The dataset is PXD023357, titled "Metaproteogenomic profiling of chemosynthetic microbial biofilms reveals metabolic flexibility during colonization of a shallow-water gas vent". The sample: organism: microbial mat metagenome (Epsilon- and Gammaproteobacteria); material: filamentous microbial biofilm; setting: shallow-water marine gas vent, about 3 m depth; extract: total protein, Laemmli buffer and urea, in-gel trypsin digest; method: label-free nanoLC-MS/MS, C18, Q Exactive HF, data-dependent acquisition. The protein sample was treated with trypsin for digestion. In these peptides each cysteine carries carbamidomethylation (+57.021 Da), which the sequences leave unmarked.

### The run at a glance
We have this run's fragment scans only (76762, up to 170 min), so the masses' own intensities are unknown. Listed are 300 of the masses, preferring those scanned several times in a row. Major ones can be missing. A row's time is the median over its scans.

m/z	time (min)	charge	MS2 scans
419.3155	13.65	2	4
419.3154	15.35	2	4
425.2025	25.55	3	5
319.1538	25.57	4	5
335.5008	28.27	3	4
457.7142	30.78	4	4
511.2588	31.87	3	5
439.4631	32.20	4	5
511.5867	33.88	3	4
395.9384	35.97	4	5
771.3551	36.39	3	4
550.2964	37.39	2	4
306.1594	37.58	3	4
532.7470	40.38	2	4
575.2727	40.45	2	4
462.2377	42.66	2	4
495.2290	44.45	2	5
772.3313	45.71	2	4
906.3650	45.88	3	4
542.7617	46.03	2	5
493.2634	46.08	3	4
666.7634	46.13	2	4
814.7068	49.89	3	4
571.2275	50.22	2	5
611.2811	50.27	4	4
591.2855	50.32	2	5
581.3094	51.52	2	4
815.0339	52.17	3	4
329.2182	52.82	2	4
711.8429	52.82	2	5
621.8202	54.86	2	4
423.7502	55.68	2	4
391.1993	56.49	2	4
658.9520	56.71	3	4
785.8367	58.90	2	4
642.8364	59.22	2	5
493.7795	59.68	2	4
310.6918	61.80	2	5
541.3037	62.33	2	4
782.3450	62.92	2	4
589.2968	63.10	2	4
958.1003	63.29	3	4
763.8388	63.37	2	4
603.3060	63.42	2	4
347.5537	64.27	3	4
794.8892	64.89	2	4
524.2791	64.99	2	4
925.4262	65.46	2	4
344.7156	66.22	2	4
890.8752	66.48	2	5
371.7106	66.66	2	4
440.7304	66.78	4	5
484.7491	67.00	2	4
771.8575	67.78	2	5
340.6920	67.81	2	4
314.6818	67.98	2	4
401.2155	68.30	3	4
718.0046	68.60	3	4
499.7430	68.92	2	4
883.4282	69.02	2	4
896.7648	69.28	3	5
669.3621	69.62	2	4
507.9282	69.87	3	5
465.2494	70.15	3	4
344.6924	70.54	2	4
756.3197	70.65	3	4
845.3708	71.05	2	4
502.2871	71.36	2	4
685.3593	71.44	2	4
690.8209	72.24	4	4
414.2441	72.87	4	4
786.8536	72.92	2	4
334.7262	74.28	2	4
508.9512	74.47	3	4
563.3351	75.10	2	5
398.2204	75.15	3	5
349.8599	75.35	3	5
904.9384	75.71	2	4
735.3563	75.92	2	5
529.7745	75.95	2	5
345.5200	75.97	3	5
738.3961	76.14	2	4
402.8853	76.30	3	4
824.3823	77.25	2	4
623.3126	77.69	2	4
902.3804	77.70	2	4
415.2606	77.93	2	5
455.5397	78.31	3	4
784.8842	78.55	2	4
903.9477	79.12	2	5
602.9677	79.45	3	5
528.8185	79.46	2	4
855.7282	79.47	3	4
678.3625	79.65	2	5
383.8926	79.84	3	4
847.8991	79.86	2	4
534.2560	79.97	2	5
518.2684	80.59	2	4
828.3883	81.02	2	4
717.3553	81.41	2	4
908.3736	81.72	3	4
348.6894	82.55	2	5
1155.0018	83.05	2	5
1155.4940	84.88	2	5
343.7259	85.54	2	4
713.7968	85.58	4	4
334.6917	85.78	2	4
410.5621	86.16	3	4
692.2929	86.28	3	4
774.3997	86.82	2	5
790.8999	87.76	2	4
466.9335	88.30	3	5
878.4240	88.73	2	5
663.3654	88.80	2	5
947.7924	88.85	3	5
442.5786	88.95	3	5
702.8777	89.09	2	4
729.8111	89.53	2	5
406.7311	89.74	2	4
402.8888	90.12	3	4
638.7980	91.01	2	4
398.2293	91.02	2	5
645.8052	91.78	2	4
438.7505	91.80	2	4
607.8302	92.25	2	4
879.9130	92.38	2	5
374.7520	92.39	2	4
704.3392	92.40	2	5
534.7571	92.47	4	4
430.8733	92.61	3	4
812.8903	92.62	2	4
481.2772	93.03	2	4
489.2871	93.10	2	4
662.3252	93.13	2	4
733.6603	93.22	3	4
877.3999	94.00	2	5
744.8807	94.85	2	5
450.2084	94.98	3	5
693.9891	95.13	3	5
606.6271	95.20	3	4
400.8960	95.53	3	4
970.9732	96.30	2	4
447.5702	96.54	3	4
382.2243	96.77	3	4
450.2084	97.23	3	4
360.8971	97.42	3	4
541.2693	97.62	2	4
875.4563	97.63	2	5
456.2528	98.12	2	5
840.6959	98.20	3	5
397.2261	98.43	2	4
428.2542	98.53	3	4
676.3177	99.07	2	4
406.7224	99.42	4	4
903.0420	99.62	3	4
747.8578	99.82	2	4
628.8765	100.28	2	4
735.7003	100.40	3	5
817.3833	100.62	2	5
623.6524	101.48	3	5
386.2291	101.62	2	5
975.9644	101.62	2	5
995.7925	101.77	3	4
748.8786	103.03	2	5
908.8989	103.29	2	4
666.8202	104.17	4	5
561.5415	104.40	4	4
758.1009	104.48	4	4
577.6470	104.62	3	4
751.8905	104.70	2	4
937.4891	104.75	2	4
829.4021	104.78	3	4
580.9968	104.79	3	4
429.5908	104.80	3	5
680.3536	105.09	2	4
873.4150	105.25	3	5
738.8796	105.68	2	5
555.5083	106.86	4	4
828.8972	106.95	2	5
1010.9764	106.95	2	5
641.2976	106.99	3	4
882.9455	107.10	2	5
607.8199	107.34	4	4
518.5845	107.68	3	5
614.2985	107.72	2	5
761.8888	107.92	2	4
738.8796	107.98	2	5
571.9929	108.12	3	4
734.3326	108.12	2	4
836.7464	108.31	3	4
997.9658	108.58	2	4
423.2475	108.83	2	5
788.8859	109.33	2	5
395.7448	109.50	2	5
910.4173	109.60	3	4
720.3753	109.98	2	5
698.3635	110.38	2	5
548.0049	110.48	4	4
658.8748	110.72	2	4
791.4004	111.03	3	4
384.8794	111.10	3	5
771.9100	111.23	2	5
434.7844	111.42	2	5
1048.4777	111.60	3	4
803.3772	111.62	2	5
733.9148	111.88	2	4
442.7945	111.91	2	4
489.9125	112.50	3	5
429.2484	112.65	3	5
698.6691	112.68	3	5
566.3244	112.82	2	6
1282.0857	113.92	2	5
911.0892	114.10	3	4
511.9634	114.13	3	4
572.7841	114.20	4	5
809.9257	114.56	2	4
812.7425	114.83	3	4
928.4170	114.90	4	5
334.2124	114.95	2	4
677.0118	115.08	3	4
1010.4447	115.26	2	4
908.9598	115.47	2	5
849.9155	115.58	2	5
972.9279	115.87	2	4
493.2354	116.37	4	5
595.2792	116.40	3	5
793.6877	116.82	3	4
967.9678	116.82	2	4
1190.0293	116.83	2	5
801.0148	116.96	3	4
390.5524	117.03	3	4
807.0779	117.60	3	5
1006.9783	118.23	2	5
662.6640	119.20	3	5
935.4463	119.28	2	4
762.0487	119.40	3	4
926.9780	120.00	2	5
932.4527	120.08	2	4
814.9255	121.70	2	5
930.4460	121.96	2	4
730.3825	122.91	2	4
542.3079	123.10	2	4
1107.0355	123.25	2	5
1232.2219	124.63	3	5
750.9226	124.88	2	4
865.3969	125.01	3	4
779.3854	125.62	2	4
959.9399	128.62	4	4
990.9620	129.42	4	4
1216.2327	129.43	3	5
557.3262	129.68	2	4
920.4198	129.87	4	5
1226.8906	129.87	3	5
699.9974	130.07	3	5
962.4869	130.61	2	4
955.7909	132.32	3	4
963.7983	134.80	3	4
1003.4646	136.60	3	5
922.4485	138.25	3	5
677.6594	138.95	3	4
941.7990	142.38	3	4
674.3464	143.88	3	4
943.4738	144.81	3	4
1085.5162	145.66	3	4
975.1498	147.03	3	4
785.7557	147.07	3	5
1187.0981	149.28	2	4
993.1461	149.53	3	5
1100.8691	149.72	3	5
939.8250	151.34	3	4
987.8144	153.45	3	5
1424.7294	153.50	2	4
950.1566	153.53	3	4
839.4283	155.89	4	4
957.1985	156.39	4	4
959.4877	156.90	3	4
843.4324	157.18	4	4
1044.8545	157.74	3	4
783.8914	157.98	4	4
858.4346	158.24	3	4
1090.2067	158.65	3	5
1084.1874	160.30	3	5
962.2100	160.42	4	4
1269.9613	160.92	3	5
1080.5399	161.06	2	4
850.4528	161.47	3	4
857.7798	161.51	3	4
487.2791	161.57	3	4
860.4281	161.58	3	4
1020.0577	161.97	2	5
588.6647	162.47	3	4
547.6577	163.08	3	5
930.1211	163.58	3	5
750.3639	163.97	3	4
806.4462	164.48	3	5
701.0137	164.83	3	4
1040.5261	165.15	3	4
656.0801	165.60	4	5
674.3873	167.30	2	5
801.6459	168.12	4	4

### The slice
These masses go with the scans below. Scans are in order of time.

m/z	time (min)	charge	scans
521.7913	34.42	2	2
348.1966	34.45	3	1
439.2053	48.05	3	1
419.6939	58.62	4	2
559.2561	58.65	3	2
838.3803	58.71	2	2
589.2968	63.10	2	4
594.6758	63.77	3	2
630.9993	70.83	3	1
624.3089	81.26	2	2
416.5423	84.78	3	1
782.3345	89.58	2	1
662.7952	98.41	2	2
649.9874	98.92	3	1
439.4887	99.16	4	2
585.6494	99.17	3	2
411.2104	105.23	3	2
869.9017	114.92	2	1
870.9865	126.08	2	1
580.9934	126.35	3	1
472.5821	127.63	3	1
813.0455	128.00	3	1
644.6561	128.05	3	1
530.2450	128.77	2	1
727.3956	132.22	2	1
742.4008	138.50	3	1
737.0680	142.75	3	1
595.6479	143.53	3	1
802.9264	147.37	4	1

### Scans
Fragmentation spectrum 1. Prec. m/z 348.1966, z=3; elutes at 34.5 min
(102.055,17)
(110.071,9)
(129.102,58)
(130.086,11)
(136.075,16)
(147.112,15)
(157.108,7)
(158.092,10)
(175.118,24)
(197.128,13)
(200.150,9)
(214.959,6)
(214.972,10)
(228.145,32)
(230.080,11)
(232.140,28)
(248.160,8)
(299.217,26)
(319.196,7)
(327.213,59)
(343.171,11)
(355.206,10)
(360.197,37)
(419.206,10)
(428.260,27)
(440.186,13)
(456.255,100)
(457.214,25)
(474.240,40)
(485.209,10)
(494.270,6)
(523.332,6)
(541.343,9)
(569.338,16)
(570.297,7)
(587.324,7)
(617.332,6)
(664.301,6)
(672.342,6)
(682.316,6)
Proposed peptide: RAVELNQGR
ID confidence: 99%
Labelled peaks:
* 175.118 = y1
* 232.140 = y2
* 360.197 = y3
* 474.240 = y4
* 587.324 = y5
* 228.145 = b2
* 327.213 = b3
* 456.255 = b4
* 569.338 = b5
* 157.108 = y1-18
* 158.092 = y1-17
* 343.171 = y3-17
* 457.214 = y4-17
* 570.297 = y5-17
* 200.150 = a2
* 299.217 = a3
* 428.260 = a4
* 541.343 = a5
* 102.055 = E immonium

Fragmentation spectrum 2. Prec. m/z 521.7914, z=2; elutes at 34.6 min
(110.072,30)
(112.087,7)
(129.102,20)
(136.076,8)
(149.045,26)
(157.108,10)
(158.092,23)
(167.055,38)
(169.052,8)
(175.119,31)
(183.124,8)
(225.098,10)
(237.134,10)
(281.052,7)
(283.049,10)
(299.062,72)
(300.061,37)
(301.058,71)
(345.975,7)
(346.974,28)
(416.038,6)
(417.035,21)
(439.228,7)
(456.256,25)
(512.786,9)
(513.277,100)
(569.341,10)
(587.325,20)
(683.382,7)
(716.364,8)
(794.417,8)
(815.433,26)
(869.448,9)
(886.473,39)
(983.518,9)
Same neutral mass as scan 1, in a different charge state and at about the same time. Recurring here: scan 1's b4, b5, y1 and y5.
Proposed peptide: RAVELNQGR
ID confidence: 99%
Labelled peaks:
* 175.119 = y1
* 587.325 = y5
* 716.364 = y6
* 815.433 = y7
* 886.473 = y8
* 456.256 = b4
* 569.341 = b5
* 683.382 = b6
* 157.108 = y1-18
* 158.092 = y1-17
* 869.448 = y8-17
* 439.228 = b4-17
* 794.417 = b7-17
* 512.786 = prec-18(2+)
* 513.277 = prec-17(2+)
* 112.087 = R-17 immonium

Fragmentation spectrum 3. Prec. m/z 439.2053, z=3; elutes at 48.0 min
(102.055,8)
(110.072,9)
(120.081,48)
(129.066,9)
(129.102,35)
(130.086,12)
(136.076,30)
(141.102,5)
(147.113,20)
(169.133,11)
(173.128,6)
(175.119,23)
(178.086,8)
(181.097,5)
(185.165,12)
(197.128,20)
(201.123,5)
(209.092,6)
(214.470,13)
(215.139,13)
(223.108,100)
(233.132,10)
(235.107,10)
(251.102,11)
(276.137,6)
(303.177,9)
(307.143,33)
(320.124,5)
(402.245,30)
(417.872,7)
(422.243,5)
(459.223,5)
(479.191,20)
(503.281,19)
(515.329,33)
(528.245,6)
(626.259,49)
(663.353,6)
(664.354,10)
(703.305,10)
Proposed peptide: M(ox)LDFNEQM(ox)KK
ID confidence: 90%
Labelled peaks:
* 147.113 = y1
* 422.243 = y3
* 528.245 = y8(2+)
* 129.102 = y1-18
* 130.086 = y1-17
* 197.128 = b2-64
* 459.223 = b4-64
* 233.132 = a2
* 417.872 = prec-64(3+)
* 102.055 = E immonium
* 120.081 = F immonium

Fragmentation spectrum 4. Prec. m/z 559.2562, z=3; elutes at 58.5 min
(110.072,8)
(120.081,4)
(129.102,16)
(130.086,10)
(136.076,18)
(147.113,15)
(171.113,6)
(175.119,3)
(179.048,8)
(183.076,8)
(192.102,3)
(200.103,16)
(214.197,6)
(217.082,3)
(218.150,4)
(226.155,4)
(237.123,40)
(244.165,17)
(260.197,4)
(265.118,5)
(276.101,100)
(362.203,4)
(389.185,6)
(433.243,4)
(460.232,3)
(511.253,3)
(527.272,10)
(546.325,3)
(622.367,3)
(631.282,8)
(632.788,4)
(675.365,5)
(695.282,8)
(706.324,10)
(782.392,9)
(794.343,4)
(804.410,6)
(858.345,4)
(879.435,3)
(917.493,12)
Proposed peptide: TYFDETHCAIGHPK
ID confidence: 99%
Labelled peaks:
* 147.113 = y1
* 244.165 = y2
* 622.367 = y6
* 782.392 = y7
* 460.232 = y8(2+)
* 632.788 = y11(2+)
* 706.324 = y12(2+)
* 265.118 = b2
* 129.102 = y1-18
* 130.086 = y1-17
* 226.155 = y2-18
* 237.123 = a2
* 110.072 = H immonium
* 120.081 = F immonium
* 136.076 = Y immonium

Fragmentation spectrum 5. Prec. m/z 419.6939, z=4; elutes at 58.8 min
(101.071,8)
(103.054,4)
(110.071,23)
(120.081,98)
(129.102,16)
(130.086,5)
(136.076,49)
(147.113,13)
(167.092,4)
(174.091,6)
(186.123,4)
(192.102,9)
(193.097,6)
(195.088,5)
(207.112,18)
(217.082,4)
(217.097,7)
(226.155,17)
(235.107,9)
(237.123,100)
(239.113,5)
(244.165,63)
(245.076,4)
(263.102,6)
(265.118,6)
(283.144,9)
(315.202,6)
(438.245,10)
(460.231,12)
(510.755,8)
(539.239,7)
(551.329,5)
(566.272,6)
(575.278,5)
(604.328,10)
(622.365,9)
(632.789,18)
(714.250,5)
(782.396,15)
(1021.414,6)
The same neutral mass as scan 4, in a different charge state and at about the same time. Shared peaks include that scan's b2, y1, y2, y6, y7, y8(2+) and y11(2+).
Proposed peptide: TYFDETHCAIGHPK
ID confidence: 99%
Labelled peaks:
* 147.113 = y1
* 244.165 = y2
* 438.245 = y4
* 551.329 = y5
* 622.365 = y6
* 782.396 = y7
* 460.231 = y8(2+)
* 510.755 = y9(2+)
* 575.278 = y10(2+)
* 632.789 = y11(2+)
* 265.118 = b2
* 129.102 = y1-18
* 130.086 = y1-17
* 226.155 = y2-18
* 566.272 = y10-18(2+)
* 237.123 = a2
* 167.092 = internal-GH-28
* 195.088 = internal-GH
* 217.082 = internal-DE-28
* 235.107 = internal-FD-28
* 239.113 = internal-TH
* 245.076 = internal-DE
* 263.102 = internal-FD
* 110.071 = H immonium
* 120.081 = F immonium
* 136.076 = Y immonium

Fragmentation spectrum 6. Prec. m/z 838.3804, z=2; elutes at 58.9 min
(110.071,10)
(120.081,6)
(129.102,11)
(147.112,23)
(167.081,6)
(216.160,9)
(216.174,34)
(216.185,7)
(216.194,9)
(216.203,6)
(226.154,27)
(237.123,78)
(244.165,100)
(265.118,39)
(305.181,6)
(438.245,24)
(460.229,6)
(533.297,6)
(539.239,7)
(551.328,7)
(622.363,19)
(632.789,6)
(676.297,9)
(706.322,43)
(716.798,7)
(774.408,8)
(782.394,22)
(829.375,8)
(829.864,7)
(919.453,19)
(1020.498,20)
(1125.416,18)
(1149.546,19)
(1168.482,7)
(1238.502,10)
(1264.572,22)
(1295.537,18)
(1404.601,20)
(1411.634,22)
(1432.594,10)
Same neutral mass as scan 5, at another charge and at about the same time. Recurring here: scan 5's y1, y2, y4, y5, y6, y7, y8(2+) and y11(2+).
Proposed peptide: TYFDETHCAIGHPK
ID confidence: 99%
Labelled peaks:
* 147.112 = y1
* 244.165 = y2
* 438.245 = y4
* 551.328 = y5
* 622.363 = y6
* 782.394 = y7
* 919.453 = y8
* 460.229 = y8(2+)
* 1020.498 = y9
* 1149.546 = y10
* 1264.572 = y11
* 632.789 = y11(2+)
* 1411.634 = y12
* 706.322 = y12(2+)
* 265.118 = b2
* 1125.416 = b9
* 1238.502 = b10
* 1295.537 = b11
* 1432.594 = b12
* 716.798 = b12(2+)
* 129.102 = y1-18
* 226.154 = y2-18
* 237.123 = a2
* 1404.601 = a12
* 829.375 = prec-18(2+)
* 829.864 = prec-17(2+)
* 110.071 = H immonium
* 120.081 = F immonium

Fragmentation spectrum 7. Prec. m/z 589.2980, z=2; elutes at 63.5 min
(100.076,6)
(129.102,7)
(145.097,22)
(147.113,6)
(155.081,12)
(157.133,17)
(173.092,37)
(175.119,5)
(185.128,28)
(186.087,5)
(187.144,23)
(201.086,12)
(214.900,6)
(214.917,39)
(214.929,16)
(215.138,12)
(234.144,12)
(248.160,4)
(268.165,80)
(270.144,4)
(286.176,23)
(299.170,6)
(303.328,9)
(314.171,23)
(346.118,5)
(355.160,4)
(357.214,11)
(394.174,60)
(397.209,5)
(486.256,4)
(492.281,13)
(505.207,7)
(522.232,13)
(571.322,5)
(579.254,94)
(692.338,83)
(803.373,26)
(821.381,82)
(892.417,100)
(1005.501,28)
Proposed peptide: ATIAELGQCSK
ID confidence: 50%
Could also be: ATLAELGQCSK, probability 50%
The sequence fits with Ile and with Leu.
Labelled peaks (top candidate):
* 147.113 = y1
* 234.144 = y2
* 394.174 = y3
* 522.232 = y4
* 579.254 = y5
* 692.338 = y6
* 821.381 = y7
* 892.417 = y8
* 1005.501 = y9
* 173.092 = b2
* 286.176 = b3
* 357.214 = b4
* 486.256 = b5
* 129.102 = y1-18
* 505.207 = y4-17
* 803.373 = y7-18
* 155.081 = b2-18
* 268.165 = b3-18
* 145.097 = a2
* 157.133 = internal-IA-28
* 185.128 = internal-IA
* 186.087 = internal-GQ
* 187.144 = internal-TI-28
* 201.086 = internal-AE
* 215.138 = internal-TI
* 299.170 = internal-LGQ
* 314.171 = internal-IAE
* 346.118 = internal-GQC

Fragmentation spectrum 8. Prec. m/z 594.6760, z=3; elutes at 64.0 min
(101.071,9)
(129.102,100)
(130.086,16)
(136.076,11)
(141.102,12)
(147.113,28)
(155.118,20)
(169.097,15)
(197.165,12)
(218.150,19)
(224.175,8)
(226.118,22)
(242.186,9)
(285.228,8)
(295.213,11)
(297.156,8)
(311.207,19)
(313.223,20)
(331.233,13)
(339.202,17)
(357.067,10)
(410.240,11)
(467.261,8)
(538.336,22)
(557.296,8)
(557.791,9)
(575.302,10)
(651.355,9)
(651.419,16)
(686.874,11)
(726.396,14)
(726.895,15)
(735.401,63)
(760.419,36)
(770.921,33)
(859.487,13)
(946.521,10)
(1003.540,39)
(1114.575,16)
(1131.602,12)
Proposed peptide: unassigned

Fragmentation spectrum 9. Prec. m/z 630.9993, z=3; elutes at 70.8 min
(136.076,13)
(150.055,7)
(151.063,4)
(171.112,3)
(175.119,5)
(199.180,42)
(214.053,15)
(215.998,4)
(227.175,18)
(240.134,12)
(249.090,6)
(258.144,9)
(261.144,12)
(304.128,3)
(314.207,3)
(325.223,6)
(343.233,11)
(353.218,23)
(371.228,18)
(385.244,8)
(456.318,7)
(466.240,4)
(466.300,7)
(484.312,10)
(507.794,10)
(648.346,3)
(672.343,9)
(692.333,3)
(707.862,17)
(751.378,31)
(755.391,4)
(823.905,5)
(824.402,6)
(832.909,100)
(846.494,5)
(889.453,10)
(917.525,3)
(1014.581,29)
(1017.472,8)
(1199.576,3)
Proposed peptide: IIYSAAVRPNNPEYQR
ID confidence: 99%
Labelled peaks:
* 175.119 = y1
* 466.240 = y3
* 692.333 = y5
* 1017.472 = y8
* 672.343 = y11(2+)
* 707.862 = y12(2+)
* 751.378 = y13(2+)
* 832.909 = y14(2+)
* 889.453 = y15(2+)
* 227.175 = b2
* 823.905 = y14-18(2+)
* 824.402 = y14-17(2+)
* 199.180 = a2
* 171.112 = internal-AV
* 136.076 = Y immonium

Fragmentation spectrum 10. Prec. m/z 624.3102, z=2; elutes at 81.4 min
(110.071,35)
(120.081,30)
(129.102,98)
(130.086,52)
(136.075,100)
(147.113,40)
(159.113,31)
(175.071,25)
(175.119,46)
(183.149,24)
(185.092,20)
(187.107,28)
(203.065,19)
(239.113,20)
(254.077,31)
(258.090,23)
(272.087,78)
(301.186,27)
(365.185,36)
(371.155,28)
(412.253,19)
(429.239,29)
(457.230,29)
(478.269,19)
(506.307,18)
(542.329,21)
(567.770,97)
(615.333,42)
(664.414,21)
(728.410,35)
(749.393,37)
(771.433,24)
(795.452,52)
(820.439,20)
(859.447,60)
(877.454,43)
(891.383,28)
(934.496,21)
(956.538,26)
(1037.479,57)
Proposed peptide: DSSVMLHLAM(ox)K
ID confidence: 99%
Labelled peaks:
* 147.113 = y1
* 365.185 = y3
* 478.269 = y4
* 615.333 = y5
* 728.410 = y6
* 859.447 = y7
* 203.065 = b2
* 129.102 = y1-18
* 130.086 = y1-17
* 301.186 = y3-64
* 664.414 = y6-64
* 795.452 = y7-64
* 272.087 = b3-18
* 371.155 = b4-18
* 175.071 = a2
* 110.071 = H immonium

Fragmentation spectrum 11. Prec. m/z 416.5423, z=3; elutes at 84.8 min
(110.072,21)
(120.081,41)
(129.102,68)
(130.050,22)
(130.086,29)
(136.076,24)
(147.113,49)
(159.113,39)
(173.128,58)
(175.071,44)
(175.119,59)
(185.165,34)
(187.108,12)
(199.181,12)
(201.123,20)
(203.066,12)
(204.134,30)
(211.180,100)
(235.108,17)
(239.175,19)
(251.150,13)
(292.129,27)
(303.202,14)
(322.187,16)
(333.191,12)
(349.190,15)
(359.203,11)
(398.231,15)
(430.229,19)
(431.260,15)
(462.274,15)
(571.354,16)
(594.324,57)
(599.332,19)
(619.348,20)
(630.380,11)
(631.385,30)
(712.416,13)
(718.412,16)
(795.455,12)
Proposed peptide: DSSVM(ox)LHLAMK
ID confidence: 99%
Labelled peaks:
* 147.113 = y1
* 349.190 = y3
* 462.274 = y4
* 599.332 = y5
* 712.416 = y6
* 430.229 = y7(2+)
* 203.066 = b2
* 129.102 = y1-18
* 130.086 = y1-17
* 795.455 = y7-64
* 398.231 = y7-64(2+)
* 175.071 = a2
* 322.187 = internal-HLA
* 110.072 = H immonium

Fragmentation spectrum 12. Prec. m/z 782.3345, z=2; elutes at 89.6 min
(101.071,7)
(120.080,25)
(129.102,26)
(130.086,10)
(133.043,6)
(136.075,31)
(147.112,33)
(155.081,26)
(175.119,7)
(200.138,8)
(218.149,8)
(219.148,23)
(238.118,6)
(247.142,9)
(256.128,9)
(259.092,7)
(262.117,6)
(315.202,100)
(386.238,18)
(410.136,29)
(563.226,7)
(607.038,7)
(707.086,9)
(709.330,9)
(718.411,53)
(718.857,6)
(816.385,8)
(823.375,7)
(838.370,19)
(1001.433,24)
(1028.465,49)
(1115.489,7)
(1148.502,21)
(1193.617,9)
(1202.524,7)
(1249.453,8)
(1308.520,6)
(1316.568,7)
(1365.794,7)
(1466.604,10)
Proposed peptide: PGTCFYECYAPAK
ID confidence: 99%
Labelled peaks:
* 147.112 = y1
* 218.149 = y2
* 315.202 = y3
* 386.238 = y4
* 709.330 = y6
* 838.370 = y7
* 1001.433 = y8
* 1148.502 = y9
* 1466.604 = y12
* 155.081 = b2
* 256.128 = b3
* 563.226 = b5
* 1249.453 = b10
* 129.102 = y1-18
* 130.086 = y1-17
* 200.138 = y2-18
* 238.118 = b3-18
* 120.080 = F immonium
* 133.043 = C(cam) immonium
* 136.075 = Y immonium

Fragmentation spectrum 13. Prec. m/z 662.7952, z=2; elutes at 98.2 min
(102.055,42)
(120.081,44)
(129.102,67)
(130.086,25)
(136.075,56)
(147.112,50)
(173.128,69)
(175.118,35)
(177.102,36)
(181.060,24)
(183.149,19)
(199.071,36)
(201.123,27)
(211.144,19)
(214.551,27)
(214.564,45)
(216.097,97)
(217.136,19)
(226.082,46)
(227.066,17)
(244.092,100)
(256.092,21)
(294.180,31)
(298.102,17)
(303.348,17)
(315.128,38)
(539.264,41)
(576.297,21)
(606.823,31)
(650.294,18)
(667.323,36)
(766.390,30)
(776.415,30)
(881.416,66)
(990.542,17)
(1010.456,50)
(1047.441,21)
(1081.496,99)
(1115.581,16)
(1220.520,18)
Proposed peptide: NEAEDVQNMFK
ID confidence: 99%
Labelled peaks:
* 147.112 = y1
* 294.180 = y2
* 539.264 = y4
* 667.323 = y5
* 766.390 = y6
* 881.416 = y7
* 1010.456 = y8
* 1081.496 = y9
* 244.092 = b2
* 315.128 = b3
* 129.102 = y1-18
* 130.086 = y1-17
* 650.294 = y5-17
* 226.082 = b2-18
* 227.066 = b2-17
* 298.102 = b3-17
* 216.097 = a2
* 102.055 = E immonium
* 120.081 = F immonium

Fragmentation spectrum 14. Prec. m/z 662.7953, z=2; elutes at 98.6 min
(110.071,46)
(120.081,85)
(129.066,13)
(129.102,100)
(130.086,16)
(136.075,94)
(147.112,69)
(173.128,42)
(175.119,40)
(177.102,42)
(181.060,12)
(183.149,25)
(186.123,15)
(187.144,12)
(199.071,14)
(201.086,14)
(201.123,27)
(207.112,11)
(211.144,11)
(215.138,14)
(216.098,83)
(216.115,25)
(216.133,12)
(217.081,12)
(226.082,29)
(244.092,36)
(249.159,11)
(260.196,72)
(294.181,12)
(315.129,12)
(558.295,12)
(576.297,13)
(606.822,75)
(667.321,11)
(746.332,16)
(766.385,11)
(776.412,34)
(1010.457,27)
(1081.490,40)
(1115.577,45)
Same precursor as scan 13 and at about the same time. The peaks in common include that scan's b2, b3, y1, y2, y5, y6, y8 and y9.
Proposed peptide: NEAEDVQNMFK
ID confidence: 99%
Labelled peaks:
* 147.112 = y1
* 294.181 = y2
* 667.321 = y5
* 766.385 = y6
* 1010.457 = y8
* 1081.490 = y9
* 244.092 = b2
* 315.129 = b3
* 129.102 = y1-18
* 130.086 = y1-17
* 226.082 = b2-18
* 216.098 = a2
* 120.081 = F immonium

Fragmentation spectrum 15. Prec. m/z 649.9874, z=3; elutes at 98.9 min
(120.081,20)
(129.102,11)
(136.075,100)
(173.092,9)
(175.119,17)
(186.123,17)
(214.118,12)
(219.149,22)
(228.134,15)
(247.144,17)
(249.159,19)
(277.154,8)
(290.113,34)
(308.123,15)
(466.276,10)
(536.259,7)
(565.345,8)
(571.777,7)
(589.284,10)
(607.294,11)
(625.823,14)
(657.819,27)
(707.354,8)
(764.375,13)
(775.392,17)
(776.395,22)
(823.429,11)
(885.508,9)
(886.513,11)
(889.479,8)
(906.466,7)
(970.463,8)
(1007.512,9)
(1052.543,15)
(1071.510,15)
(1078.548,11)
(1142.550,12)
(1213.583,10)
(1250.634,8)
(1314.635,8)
Proposed peptide: GSYLNVTAATM(ox)EEVYKR
ID confidence: 99%
Labelled peaks:
* 175.119 = y1
* 466.276 = y3
* 565.345 = y4
* 823.429 = y6
* 970.463 = y7
* 1071.510 = y8
* 536.259 = y8(2+)
* 1142.550 = y9
* 571.777 = y9(2+)
* 1213.583 = y10
* 607.294 = y10(2+)
* 1314.635 = y11
* 657.819 = y11(2+)
* 707.354 = y12(2+)
* 764.375 = y13(2+)
* 308.123 = b3
* 906.466 = y7-64
* 1007.512 = y8-64
* 1078.548 = y9-64
* 1250.634 = y11-64
* 625.823 = y11-64(2+)
* 290.113 = b3-18
* 173.092 = internal-TA
* 186.123 = internal-NV-28
* 214.118 = internal-NV
* 228.134 = internal-LN
* 249.159 = internal-YL-28
* 277.154 = internal-YL
* 136.075 = Y immonium

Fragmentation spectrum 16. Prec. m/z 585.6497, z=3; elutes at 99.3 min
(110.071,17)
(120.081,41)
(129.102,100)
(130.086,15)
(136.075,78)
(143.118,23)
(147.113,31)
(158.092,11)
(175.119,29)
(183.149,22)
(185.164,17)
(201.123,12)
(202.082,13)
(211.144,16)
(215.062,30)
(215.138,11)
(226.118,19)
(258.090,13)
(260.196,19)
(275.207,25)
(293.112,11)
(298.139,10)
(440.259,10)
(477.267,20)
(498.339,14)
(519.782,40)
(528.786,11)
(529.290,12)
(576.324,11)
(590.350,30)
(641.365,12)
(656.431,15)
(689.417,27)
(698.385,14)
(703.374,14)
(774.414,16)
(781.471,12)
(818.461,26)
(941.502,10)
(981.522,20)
Proposed peptide: FKEINAAYEVLSDKK
ID confidence: 99%
Labelled peaks:
* 147.113 = y1
* 275.207 = y2
* 477.267 = y4
* 590.350 = y5
* 689.417 = y6
* 818.461 = y7
* 981.522 = y8
* 703.374 = b6
* 774.414 = b7
* 129.102 = y1-18
* 130.086 = y1-17
* 120.081 = F immonium
* 136.075 = Y immonium

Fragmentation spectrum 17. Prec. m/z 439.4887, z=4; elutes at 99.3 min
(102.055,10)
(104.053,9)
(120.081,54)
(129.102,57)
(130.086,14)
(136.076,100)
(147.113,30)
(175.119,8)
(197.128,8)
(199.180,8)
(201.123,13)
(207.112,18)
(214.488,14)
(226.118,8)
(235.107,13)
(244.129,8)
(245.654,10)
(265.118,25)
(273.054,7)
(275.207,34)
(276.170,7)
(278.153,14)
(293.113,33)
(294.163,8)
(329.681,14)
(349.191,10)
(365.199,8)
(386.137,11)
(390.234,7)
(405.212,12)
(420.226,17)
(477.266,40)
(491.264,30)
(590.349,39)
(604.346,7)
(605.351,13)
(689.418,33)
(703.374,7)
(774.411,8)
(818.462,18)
The same neutral mass as scan 16, in a different charge state and at about the same time. The peaks in common include scan 16's b6, b7, y1, y2, y4, y5, y6 and y7.
Proposed peptide: FKEINAAYEVLSDKK
ID confidence: 99%
Labelled peaks:
* 147.113 = y1
* 275.207 = y2
* 390.234 = y3
* 477.266 = y4
* 590.349 = y5
* 689.418 = y6
* 818.462 = y7
* 491.264 = y8(2+)
* 276.170 = b2
* 405.212 = b3
* 703.374 = b6
* 774.411 = b7
* 129.102 = y1-18
* 130.086 = y1-17
* 201.123 = internal-LS
* 207.112 = internal-AY-28
* 235.107 = internal-AY
* 244.129 = internal-DK
* 265.118 = internal-YE-28
* 293.113 = internal-YE
* 102.055 = E immonium
* 120.081 = F immonium
* 136.076 = Y immonium

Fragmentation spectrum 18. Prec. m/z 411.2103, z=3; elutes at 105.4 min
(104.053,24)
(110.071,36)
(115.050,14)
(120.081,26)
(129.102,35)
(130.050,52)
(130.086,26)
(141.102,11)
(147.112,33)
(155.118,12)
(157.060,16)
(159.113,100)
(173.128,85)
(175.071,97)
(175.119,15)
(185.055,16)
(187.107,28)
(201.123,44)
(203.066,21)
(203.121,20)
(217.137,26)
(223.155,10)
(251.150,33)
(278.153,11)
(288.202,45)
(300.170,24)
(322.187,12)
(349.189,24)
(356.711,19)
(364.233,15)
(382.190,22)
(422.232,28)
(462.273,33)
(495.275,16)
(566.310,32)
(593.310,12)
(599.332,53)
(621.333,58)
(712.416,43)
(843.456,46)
Relative to scan 11, the neutral mass is about 16.00 Da lighter. The peaks in common include scan 11's b2, y1, y3, y4, y5 and y6. Shifted by that mass, divided by the ion's charge: that scan's y7(2+) to 422.232.
Proposed peptide: DSSVMLHLAMK
ID confidence: 99%
Labelled peaks:
* 147.112 = y1
* 278.153 = y2
* 349.189 = y3
* 462.273 = y4
* 599.332 = y5
* 300.170 = y5(2+)
* 712.416 = y6
* 356.711 = y6(2+)
* 843.456 = y7
* 422.232 = y7(2+)
* 203.066 = b2
* 129.102 = y1-18
* 130.086 = y1-17
* 185.055 = b2-18
* 175.071 = a2
* 159.113 = internal-SV-28
* 187.107 = internal-SV
* 223.155 = internal-LH-28
* 251.150 = internal-LH
* 322.187 = internal-HLA
* 364.233 = internal-LHL
* 382.190 = internal-MLH
* 495.275 = internal-MLHL
* 104.053 = M immonium
* 110.071 = H immonium

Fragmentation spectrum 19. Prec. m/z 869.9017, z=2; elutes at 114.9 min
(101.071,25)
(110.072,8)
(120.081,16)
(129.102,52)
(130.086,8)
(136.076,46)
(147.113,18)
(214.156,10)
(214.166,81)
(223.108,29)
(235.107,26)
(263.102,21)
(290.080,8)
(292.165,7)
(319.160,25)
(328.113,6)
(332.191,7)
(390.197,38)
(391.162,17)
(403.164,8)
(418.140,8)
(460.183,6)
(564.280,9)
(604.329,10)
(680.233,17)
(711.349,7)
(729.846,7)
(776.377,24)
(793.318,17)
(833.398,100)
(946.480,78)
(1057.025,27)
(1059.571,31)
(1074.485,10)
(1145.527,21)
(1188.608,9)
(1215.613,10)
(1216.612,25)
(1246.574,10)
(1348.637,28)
Proposed peptide: DFQCEIIGGDTIAGDK
ID confidence: 99%
Labelled peaks:
* 147.113 = y1
* 319.160 = y3
* 390.197 = y4
* 604.329 = y6
* 776.377 = y8
* 833.398 = y9
* 946.480 = y10
* 1059.571 = y11
* 1188.608 = y12
* 1348.637 = y13
* 263.102 = b2
* 391.162 = b3
* 680.233 = b5
* 793.318 = b6
* 129.102 = y1-18
* 130.086 = y1-17
* 729.846 = y14-18(2+)
* 235.107 = a2
* 290.080 = internal-CE
* 403.164 = internal-CEI
* 418.140 = internal-QCE
* 101.071 = Q immonium
* 120.081 = F immonium

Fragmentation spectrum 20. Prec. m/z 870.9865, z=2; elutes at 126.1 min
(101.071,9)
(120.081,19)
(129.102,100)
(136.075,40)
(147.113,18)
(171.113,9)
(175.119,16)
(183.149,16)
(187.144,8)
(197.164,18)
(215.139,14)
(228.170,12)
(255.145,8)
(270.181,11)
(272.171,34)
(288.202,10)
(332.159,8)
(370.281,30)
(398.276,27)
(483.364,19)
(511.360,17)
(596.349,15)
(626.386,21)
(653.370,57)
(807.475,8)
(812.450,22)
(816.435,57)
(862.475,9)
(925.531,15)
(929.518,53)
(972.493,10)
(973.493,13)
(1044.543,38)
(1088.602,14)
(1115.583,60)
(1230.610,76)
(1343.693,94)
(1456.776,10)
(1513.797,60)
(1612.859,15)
Proposed peptide: KVGILDADIYGPNIPR
ID confidence: 55%
Could also be: KVGLLDADIYGPNIPR, probability 45%
The sequence fits with Ile and with Leu.
Labelled peaks (top candidate):
* 175.119 = y1
* 272.171 = y2
* 596.349 = y5
* 653.370 = y6
* 816.435 = y7
* 929.518 = y8
* 1044.543 = y9
* 1115.583 = y10
* 1230.610 = y11
* 1343.693 = y12
* 1456.776 = y13
* 1513.797 = y14
* 1612.859 = y15
* 228.170 = b2
* 398.276 = b4
* 511.360 = b5
* 626.386 = b6
* 812.450 = b8
* 925.531 = b9
* 1088.602 = b10
* 255.145 = y2-17
* 370.281 = a4
* 483.364 = a5
* 862.475 = prec-17(2+)
* 171.113 = internal-GI
* 270.181 = internal-VGI
* 136.075 = Y immonium

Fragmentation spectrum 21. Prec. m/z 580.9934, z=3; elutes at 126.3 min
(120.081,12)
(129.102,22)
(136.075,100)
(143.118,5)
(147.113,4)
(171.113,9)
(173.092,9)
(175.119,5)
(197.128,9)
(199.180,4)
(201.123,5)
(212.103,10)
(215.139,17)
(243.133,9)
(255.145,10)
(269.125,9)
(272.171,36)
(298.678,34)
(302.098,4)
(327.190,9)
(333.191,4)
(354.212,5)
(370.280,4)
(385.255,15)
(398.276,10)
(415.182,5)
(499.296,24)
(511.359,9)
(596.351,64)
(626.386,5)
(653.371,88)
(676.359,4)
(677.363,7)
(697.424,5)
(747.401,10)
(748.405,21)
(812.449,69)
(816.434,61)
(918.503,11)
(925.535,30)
Proposed peptide: KVGILDADIYGPNIPR
ID confidence: 55%
Could also be: KVGLLDADIYGPNIPR, probability 45%
The sequence fits with Ile and with Leu.
Labelled peaks (top candidate):
* 175.119 = y1
* 272.171 = y2
* 385.255 = y3
* 499.296 = y4
* 596.351 = y5
* 298.678 = y5(2+)
* 653.371 = y6
* 327.190 = y6(2+)
* 816.434 = y7
* 398.276 = b4
* 511.359 = b5
* 626.386 = b6
* 697.424 = b7
* 812.449 = b8
* 925.535 = b9
* 255.145 = y2-17
* 748.405 = y14-18(2+)
* 370.280 = a4
* 143.118 = internal-GI-28
* 171.113 = internal-GI
* 212.103 = internal-PN
* 269.125 = internal-GPN
* 302.098 = internal-DAD
* 415.182 = internal-LDAD
* 136.075 = Y immonium

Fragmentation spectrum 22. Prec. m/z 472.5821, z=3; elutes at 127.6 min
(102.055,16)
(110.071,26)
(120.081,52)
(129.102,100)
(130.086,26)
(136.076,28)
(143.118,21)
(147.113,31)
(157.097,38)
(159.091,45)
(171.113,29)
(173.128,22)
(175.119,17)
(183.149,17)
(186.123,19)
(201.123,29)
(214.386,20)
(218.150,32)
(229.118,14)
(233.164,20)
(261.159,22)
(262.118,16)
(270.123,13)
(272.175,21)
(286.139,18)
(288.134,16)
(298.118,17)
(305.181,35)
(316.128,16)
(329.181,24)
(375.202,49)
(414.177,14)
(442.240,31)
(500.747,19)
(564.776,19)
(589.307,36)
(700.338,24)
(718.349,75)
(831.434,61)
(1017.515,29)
Proposed peptide: LGVEWIEFHTGK
ID confidence: 99%
Labelled peaks:
* 147.113 = y1
* 305.181 = y3
* 442.240 = y4
* 589.307 = y5
* 718.349 = y6
* 831.434 = y7
* 1017.515 = y8
* 171.113 = b2
* 129.102 = y1-18
* 130.086 = y1-17
* 186.123 = y2-18
* 700.338 = y6-18
* 500.747 = y8-17(2+)
* 564.776 = y9-18(2+)
* 143.118 = a2
* 157.097 = internal-GV
* 201.123 = internal-VE-28
* 229.118 = internal-VE
* 286.139 = internal-GVE
* 288.134 = internal-EW-28
* 298.118 = internal-EW-18
* 316.128 = internal-EW
* 414.177 = internal-EFH
* 102.055 = E immonium
* 110.071 = H immonium
* 120.081 = F immonium
* 159.091 = W immonium

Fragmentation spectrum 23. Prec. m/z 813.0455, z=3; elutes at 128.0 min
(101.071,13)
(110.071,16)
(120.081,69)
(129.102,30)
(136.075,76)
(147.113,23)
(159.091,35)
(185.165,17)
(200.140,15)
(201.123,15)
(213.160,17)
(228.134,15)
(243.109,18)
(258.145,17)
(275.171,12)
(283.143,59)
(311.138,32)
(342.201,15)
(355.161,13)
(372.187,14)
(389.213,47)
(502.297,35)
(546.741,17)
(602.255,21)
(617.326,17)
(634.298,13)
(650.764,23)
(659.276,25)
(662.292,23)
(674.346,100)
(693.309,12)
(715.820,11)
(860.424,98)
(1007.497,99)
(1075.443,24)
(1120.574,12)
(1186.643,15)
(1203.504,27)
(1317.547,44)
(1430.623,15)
Proposed peptide: YFVDHPDSNQNISW(diox)GDINRK
ID confidence: 35%
Labelled peaks:
* 147.113 = y1
* 1007.497 = y8
* 1120.574 = y9
* 311.138 = b2
* 662.292 = b5
* 1075.443 = b9
* 1203.504 = b10
* 602.255 = b10(2+)
* 1317.547 = b11
* 659.276 = b11(2+)
* 1430.623 = b12
* 715.820 = b12(2+)
* 129.102 = y1-18
* 650.764 = b11-17(2+)
* 283.143 = a2
* 634.298 = a5
* 200.140 = internal-NI-28
* 201.123 = internal-IS
* 228.134 = internal-NI
* 243.109 = internal-NQ
* 101.071 = Q immonium
* 110.071 = H immonium
* 120.081 = F immonium
* 136.075 = Y immonium
* 159.091 = W immonium

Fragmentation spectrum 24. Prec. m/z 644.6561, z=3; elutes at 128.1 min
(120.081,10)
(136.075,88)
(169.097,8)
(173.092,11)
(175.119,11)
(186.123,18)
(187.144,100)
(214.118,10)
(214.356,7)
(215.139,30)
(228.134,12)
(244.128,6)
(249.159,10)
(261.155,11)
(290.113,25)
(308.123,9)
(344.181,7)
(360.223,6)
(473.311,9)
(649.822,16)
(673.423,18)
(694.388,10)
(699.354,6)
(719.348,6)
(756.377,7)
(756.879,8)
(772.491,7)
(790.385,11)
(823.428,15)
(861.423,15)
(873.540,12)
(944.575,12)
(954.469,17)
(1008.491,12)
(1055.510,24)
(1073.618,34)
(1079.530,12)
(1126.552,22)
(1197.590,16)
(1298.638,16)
Relative to scan 15, this peptide measures about 15.99 Da lighter. Shared peaks include scan 15's b3, y1 and y6. Moved by the same mass: scan 15's y7 to 954.469, y8 to 1055.510, y9 to 1126.552, y10 to 1197.590, y11 to 1298.638.
Proposed peptide: GSYLNVTAATMEEVYKR
ID confidence: 99%
Labelled peaks:
* 175.119 = y1
* 694.388 = y5
* 823.428 = y6
* 954.469 = y7
* 1055.510 = y8
* 1126.552 = y9
* 1197.590 = y10
* 1298.638 = y11
* 649.822 = y11(2+)
* 699.354 = y12(2+)
* 756.377 = y13(2+)
* 308.123 = b3
* 290.113 = b3-18
* 173.092 = internal-TA
* 186.123 = internal-NV-28
* 214.118 = internal-NV
* 228.134 = internal-LN
* 244.128 = internal-TAA
* 136.075 = Y immonium
* 756.879 = y13(2+)+i

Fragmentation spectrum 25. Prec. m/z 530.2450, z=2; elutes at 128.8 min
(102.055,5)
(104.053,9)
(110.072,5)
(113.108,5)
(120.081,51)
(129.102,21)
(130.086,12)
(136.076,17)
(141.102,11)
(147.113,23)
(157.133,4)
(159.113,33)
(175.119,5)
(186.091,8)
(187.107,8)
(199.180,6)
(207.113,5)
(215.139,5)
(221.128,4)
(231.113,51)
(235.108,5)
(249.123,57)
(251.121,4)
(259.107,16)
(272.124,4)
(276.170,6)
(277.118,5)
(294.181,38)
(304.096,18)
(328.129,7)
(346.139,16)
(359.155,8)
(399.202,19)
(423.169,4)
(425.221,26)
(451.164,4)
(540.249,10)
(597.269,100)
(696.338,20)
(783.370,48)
Proposed peptide: EFSVGDMFK
ID confidence: 99%
Labelled peaks:
* 147.113 = y1
* 294.181 = y2
* 425.221 = y3
* 540.249 = y4
* 597.269 = y5
* 696.338 = y6
* 783.370 = y7
* 277.118 = b2
* 129.102 = y1-18
* 130.086 = y1-17
* 276.170 = y2-18
* 259.107 = b2-18
* 346.139 = b3-18
* 102.055 = a1
* 249.123 = a2
* 159.113 = internal-SV-28
* 187.107 = internal-SV
* 207.113 = internal-FS-28
* 235.108 = internal-FS
* 272.124 = internal-VGD
* 304.096 = internal-GDM
* 359.155 = internal-SVGD
* 451.164 = internal-GDMF
* 104.053 = M immonium
* 120.081 = F immonium

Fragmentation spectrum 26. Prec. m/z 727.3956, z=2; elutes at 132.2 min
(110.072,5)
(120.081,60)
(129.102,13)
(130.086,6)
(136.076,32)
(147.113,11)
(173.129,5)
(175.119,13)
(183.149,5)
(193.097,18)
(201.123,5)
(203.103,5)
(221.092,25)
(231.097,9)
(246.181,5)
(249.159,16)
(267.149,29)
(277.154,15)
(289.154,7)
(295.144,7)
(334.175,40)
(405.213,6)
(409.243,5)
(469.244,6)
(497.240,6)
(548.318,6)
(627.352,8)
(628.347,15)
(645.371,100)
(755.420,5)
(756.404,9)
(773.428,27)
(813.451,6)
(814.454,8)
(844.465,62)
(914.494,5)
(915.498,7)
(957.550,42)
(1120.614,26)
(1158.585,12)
Proposed peptide: GYLYLAQPPLYR
ID confidence: 99%
Labelled peaks:
* 175.119 = y1
* 548.318 = y4
* 645.371 = y5
* 773.428 = y6
* 844.465 = y7
* 957.550 = y8
* 1120.614 = y9
* 221.092 = b2
* 334.175 = b3
* 497.240 = b4
* 628.347 = y5-17
* 756.404 = y6-17
* 193.097 = a2
* 469.244 = a4
* 249.159 = internal-YL-28
* 277.154 = internal-YL
* 136.076 = Y immonium

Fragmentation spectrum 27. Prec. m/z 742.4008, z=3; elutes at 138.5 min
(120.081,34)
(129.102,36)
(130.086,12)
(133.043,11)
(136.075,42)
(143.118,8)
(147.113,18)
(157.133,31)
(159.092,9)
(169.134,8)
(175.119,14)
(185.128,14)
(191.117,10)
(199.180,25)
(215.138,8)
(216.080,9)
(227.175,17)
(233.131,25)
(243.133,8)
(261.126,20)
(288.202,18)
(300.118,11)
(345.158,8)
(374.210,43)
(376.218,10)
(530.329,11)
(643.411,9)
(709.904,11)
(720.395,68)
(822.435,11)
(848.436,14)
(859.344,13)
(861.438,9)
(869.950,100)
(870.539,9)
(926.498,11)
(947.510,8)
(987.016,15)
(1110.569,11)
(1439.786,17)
Proposed peptide: VLM(ox)IPTDPNDDKNILLELR
ID confidence: 45%
Could also be: VLM(ox)IPTDPNDDKNIILELR, probability 45%
The sequence fits with Ile and with Leu.
Labelled peaks (top candidate):
* 175.119 = y1
* 288.202 = y2
* 530.329 = y4
* 643.411 = y5
* 870.539 = y7
* 1439.786 = y12
* 720.395 = y12(2+)
* 848.436 = b15(2+)
* 374.210 = internal-LM(ox)I

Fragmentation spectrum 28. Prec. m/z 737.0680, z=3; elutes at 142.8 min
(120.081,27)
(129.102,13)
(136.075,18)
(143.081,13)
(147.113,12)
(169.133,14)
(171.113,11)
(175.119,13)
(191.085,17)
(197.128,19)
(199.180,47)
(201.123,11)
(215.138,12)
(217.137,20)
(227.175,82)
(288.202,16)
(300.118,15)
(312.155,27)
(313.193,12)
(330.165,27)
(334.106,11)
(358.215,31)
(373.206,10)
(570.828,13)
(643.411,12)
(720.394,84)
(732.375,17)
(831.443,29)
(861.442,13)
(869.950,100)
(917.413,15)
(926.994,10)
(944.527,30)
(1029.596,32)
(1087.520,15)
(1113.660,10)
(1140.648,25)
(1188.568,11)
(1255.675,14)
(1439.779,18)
Proposed peptide: VLMIPTDPNDDKNILLELR
ID confidence: 45%
Could also be: VLMIPTDPNDDKNIILELR, probability 45%
The sequence fits with Ile and with Leu.
Labelled peaks (top candidate):
* 175.119 = y1
* 288.202 = y2
* 643.411 = y5
* 1113.660 = y9
* 1439.779 = y12
* 720.394 = y12(2+)

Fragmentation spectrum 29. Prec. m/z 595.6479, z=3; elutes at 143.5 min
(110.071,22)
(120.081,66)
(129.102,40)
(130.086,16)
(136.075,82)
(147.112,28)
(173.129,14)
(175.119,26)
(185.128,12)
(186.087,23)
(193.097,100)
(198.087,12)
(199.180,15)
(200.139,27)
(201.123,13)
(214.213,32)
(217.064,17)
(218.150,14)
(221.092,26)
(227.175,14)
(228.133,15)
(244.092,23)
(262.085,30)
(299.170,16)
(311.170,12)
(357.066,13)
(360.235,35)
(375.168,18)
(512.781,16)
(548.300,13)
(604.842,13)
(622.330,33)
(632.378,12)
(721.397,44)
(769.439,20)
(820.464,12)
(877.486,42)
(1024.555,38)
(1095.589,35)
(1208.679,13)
Proposed peptide: GYENILAFGVVFDGKR
ID confidence: 99%
Labelled peaks:
* 175.119 = y1
* 360.235 = y3
* 622.330 = y5
* 721.397 = y6
* 820.464 = y7
* 877.486 = y8
* 1024.555 = y9
* 512.781 = y9(2+)
* 1095.589 = y10
* 548.300 = y10(2+)
* 1208.679 = y11
* 604.842 = y11(2+)
* 221.092 = b2
* 193.097 = a2
* 185.128 = internal-LA
* 199.180 = internal-IL-28
* 200.139 = internal-NI-28
* 227.175 = internal-IL
* 228.133 = internal-NI
* 244.092 = internal-EN
* 120.081 = F immonium
* 136.075 = Y immonium

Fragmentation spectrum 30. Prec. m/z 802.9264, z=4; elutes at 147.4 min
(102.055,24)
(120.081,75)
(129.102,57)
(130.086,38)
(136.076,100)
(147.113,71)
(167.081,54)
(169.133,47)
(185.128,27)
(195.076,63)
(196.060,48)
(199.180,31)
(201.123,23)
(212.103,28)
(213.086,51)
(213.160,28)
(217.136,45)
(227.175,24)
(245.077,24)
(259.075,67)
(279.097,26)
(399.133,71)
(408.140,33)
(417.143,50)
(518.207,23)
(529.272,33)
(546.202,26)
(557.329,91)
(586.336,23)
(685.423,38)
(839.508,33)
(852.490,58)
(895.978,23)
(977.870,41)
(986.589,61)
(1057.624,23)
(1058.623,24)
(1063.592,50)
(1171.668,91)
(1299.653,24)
Proposed peptide: EM(ox)GTFANLRPAIVYDELVNASTLKPDVVK via the M+2 peak
ID confidence: 90%
Labelled peaks:
* 147.113 = y1
* 557.329 = y5
* 685.423 = y6
* 986.589 = y9
* 1057.624 = y10
* 1171.668 = y11
* 586.336 = y11(2+)
* 895.978 = y16(2+)
* 129.102 = y1-18
* 130.086 = y1-17
* 213.086 = b2-64
* 259.075 = b2-18
* 417.143 = b4-18
* 1299.653 = b12-18
* 102.055 = a1
* 185.128 = internal-AI
* 213.160 = internal-IV
* 245.077 = internal-DE
* 279.097 = internal-YD
* 408.140 = internal-YDE
* 120.081 = F immonium
* 136.076 = Y immonium
* 1058.623 = y10+i

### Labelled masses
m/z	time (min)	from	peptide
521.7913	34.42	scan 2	RAVELNQGR
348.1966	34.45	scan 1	RAVELNQGR
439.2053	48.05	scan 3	M(ox)LDFNEQM(ox)KK
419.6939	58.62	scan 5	TYFDETHCAIGHPK
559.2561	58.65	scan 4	TYFDETHCAIGHPK
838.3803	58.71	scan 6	TYFDETHCAIGHPK
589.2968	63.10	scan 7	ATIAELGQCSK (I or L uncertain)
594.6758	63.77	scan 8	not assigned
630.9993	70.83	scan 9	IIYSAAVRPNNPEYQR
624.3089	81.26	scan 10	DSSVMLHLAM(ox)K
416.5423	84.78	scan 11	DSSVM(ox)LHLAMK
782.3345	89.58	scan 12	PGTCFYECYAPAK
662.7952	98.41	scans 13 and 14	NEAEDVQNMFK
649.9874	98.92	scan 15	GSYLNVTAATM(ox)EEVYKR
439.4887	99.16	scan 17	FKEINAAYEVLSDKK
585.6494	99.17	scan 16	FKEINAAYEVLSDKK
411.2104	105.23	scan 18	DSSVMLHLAMK
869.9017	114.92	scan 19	DFQCEIIGGDTIAGDK
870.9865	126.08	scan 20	KVGILDADIYGPNIPR (I or L uncertain)
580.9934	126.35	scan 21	KVGILDADIYGPNIPR (I or L uncertain)
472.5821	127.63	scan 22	LGVEWIEFHTGK
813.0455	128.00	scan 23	YFVDHPDSNQNISW(diox)GDINRK (only a guess)
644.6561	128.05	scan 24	GSYLNVTAATMEEVYKR
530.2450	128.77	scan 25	EFSVGDMFK
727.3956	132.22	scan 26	GYLYLAQPPLYR
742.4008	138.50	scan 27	VLM(ox)IPTDPNDDKNILLELR (I or L uncertain)
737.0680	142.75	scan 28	VLMIPTDPNDDKNILLELR (I or L uncertain)
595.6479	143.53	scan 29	GYENILAFGVVFDGKR
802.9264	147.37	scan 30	EM(ox)GTFANLRPAIVYDELVNASTLKPDVVK via the M+2 peak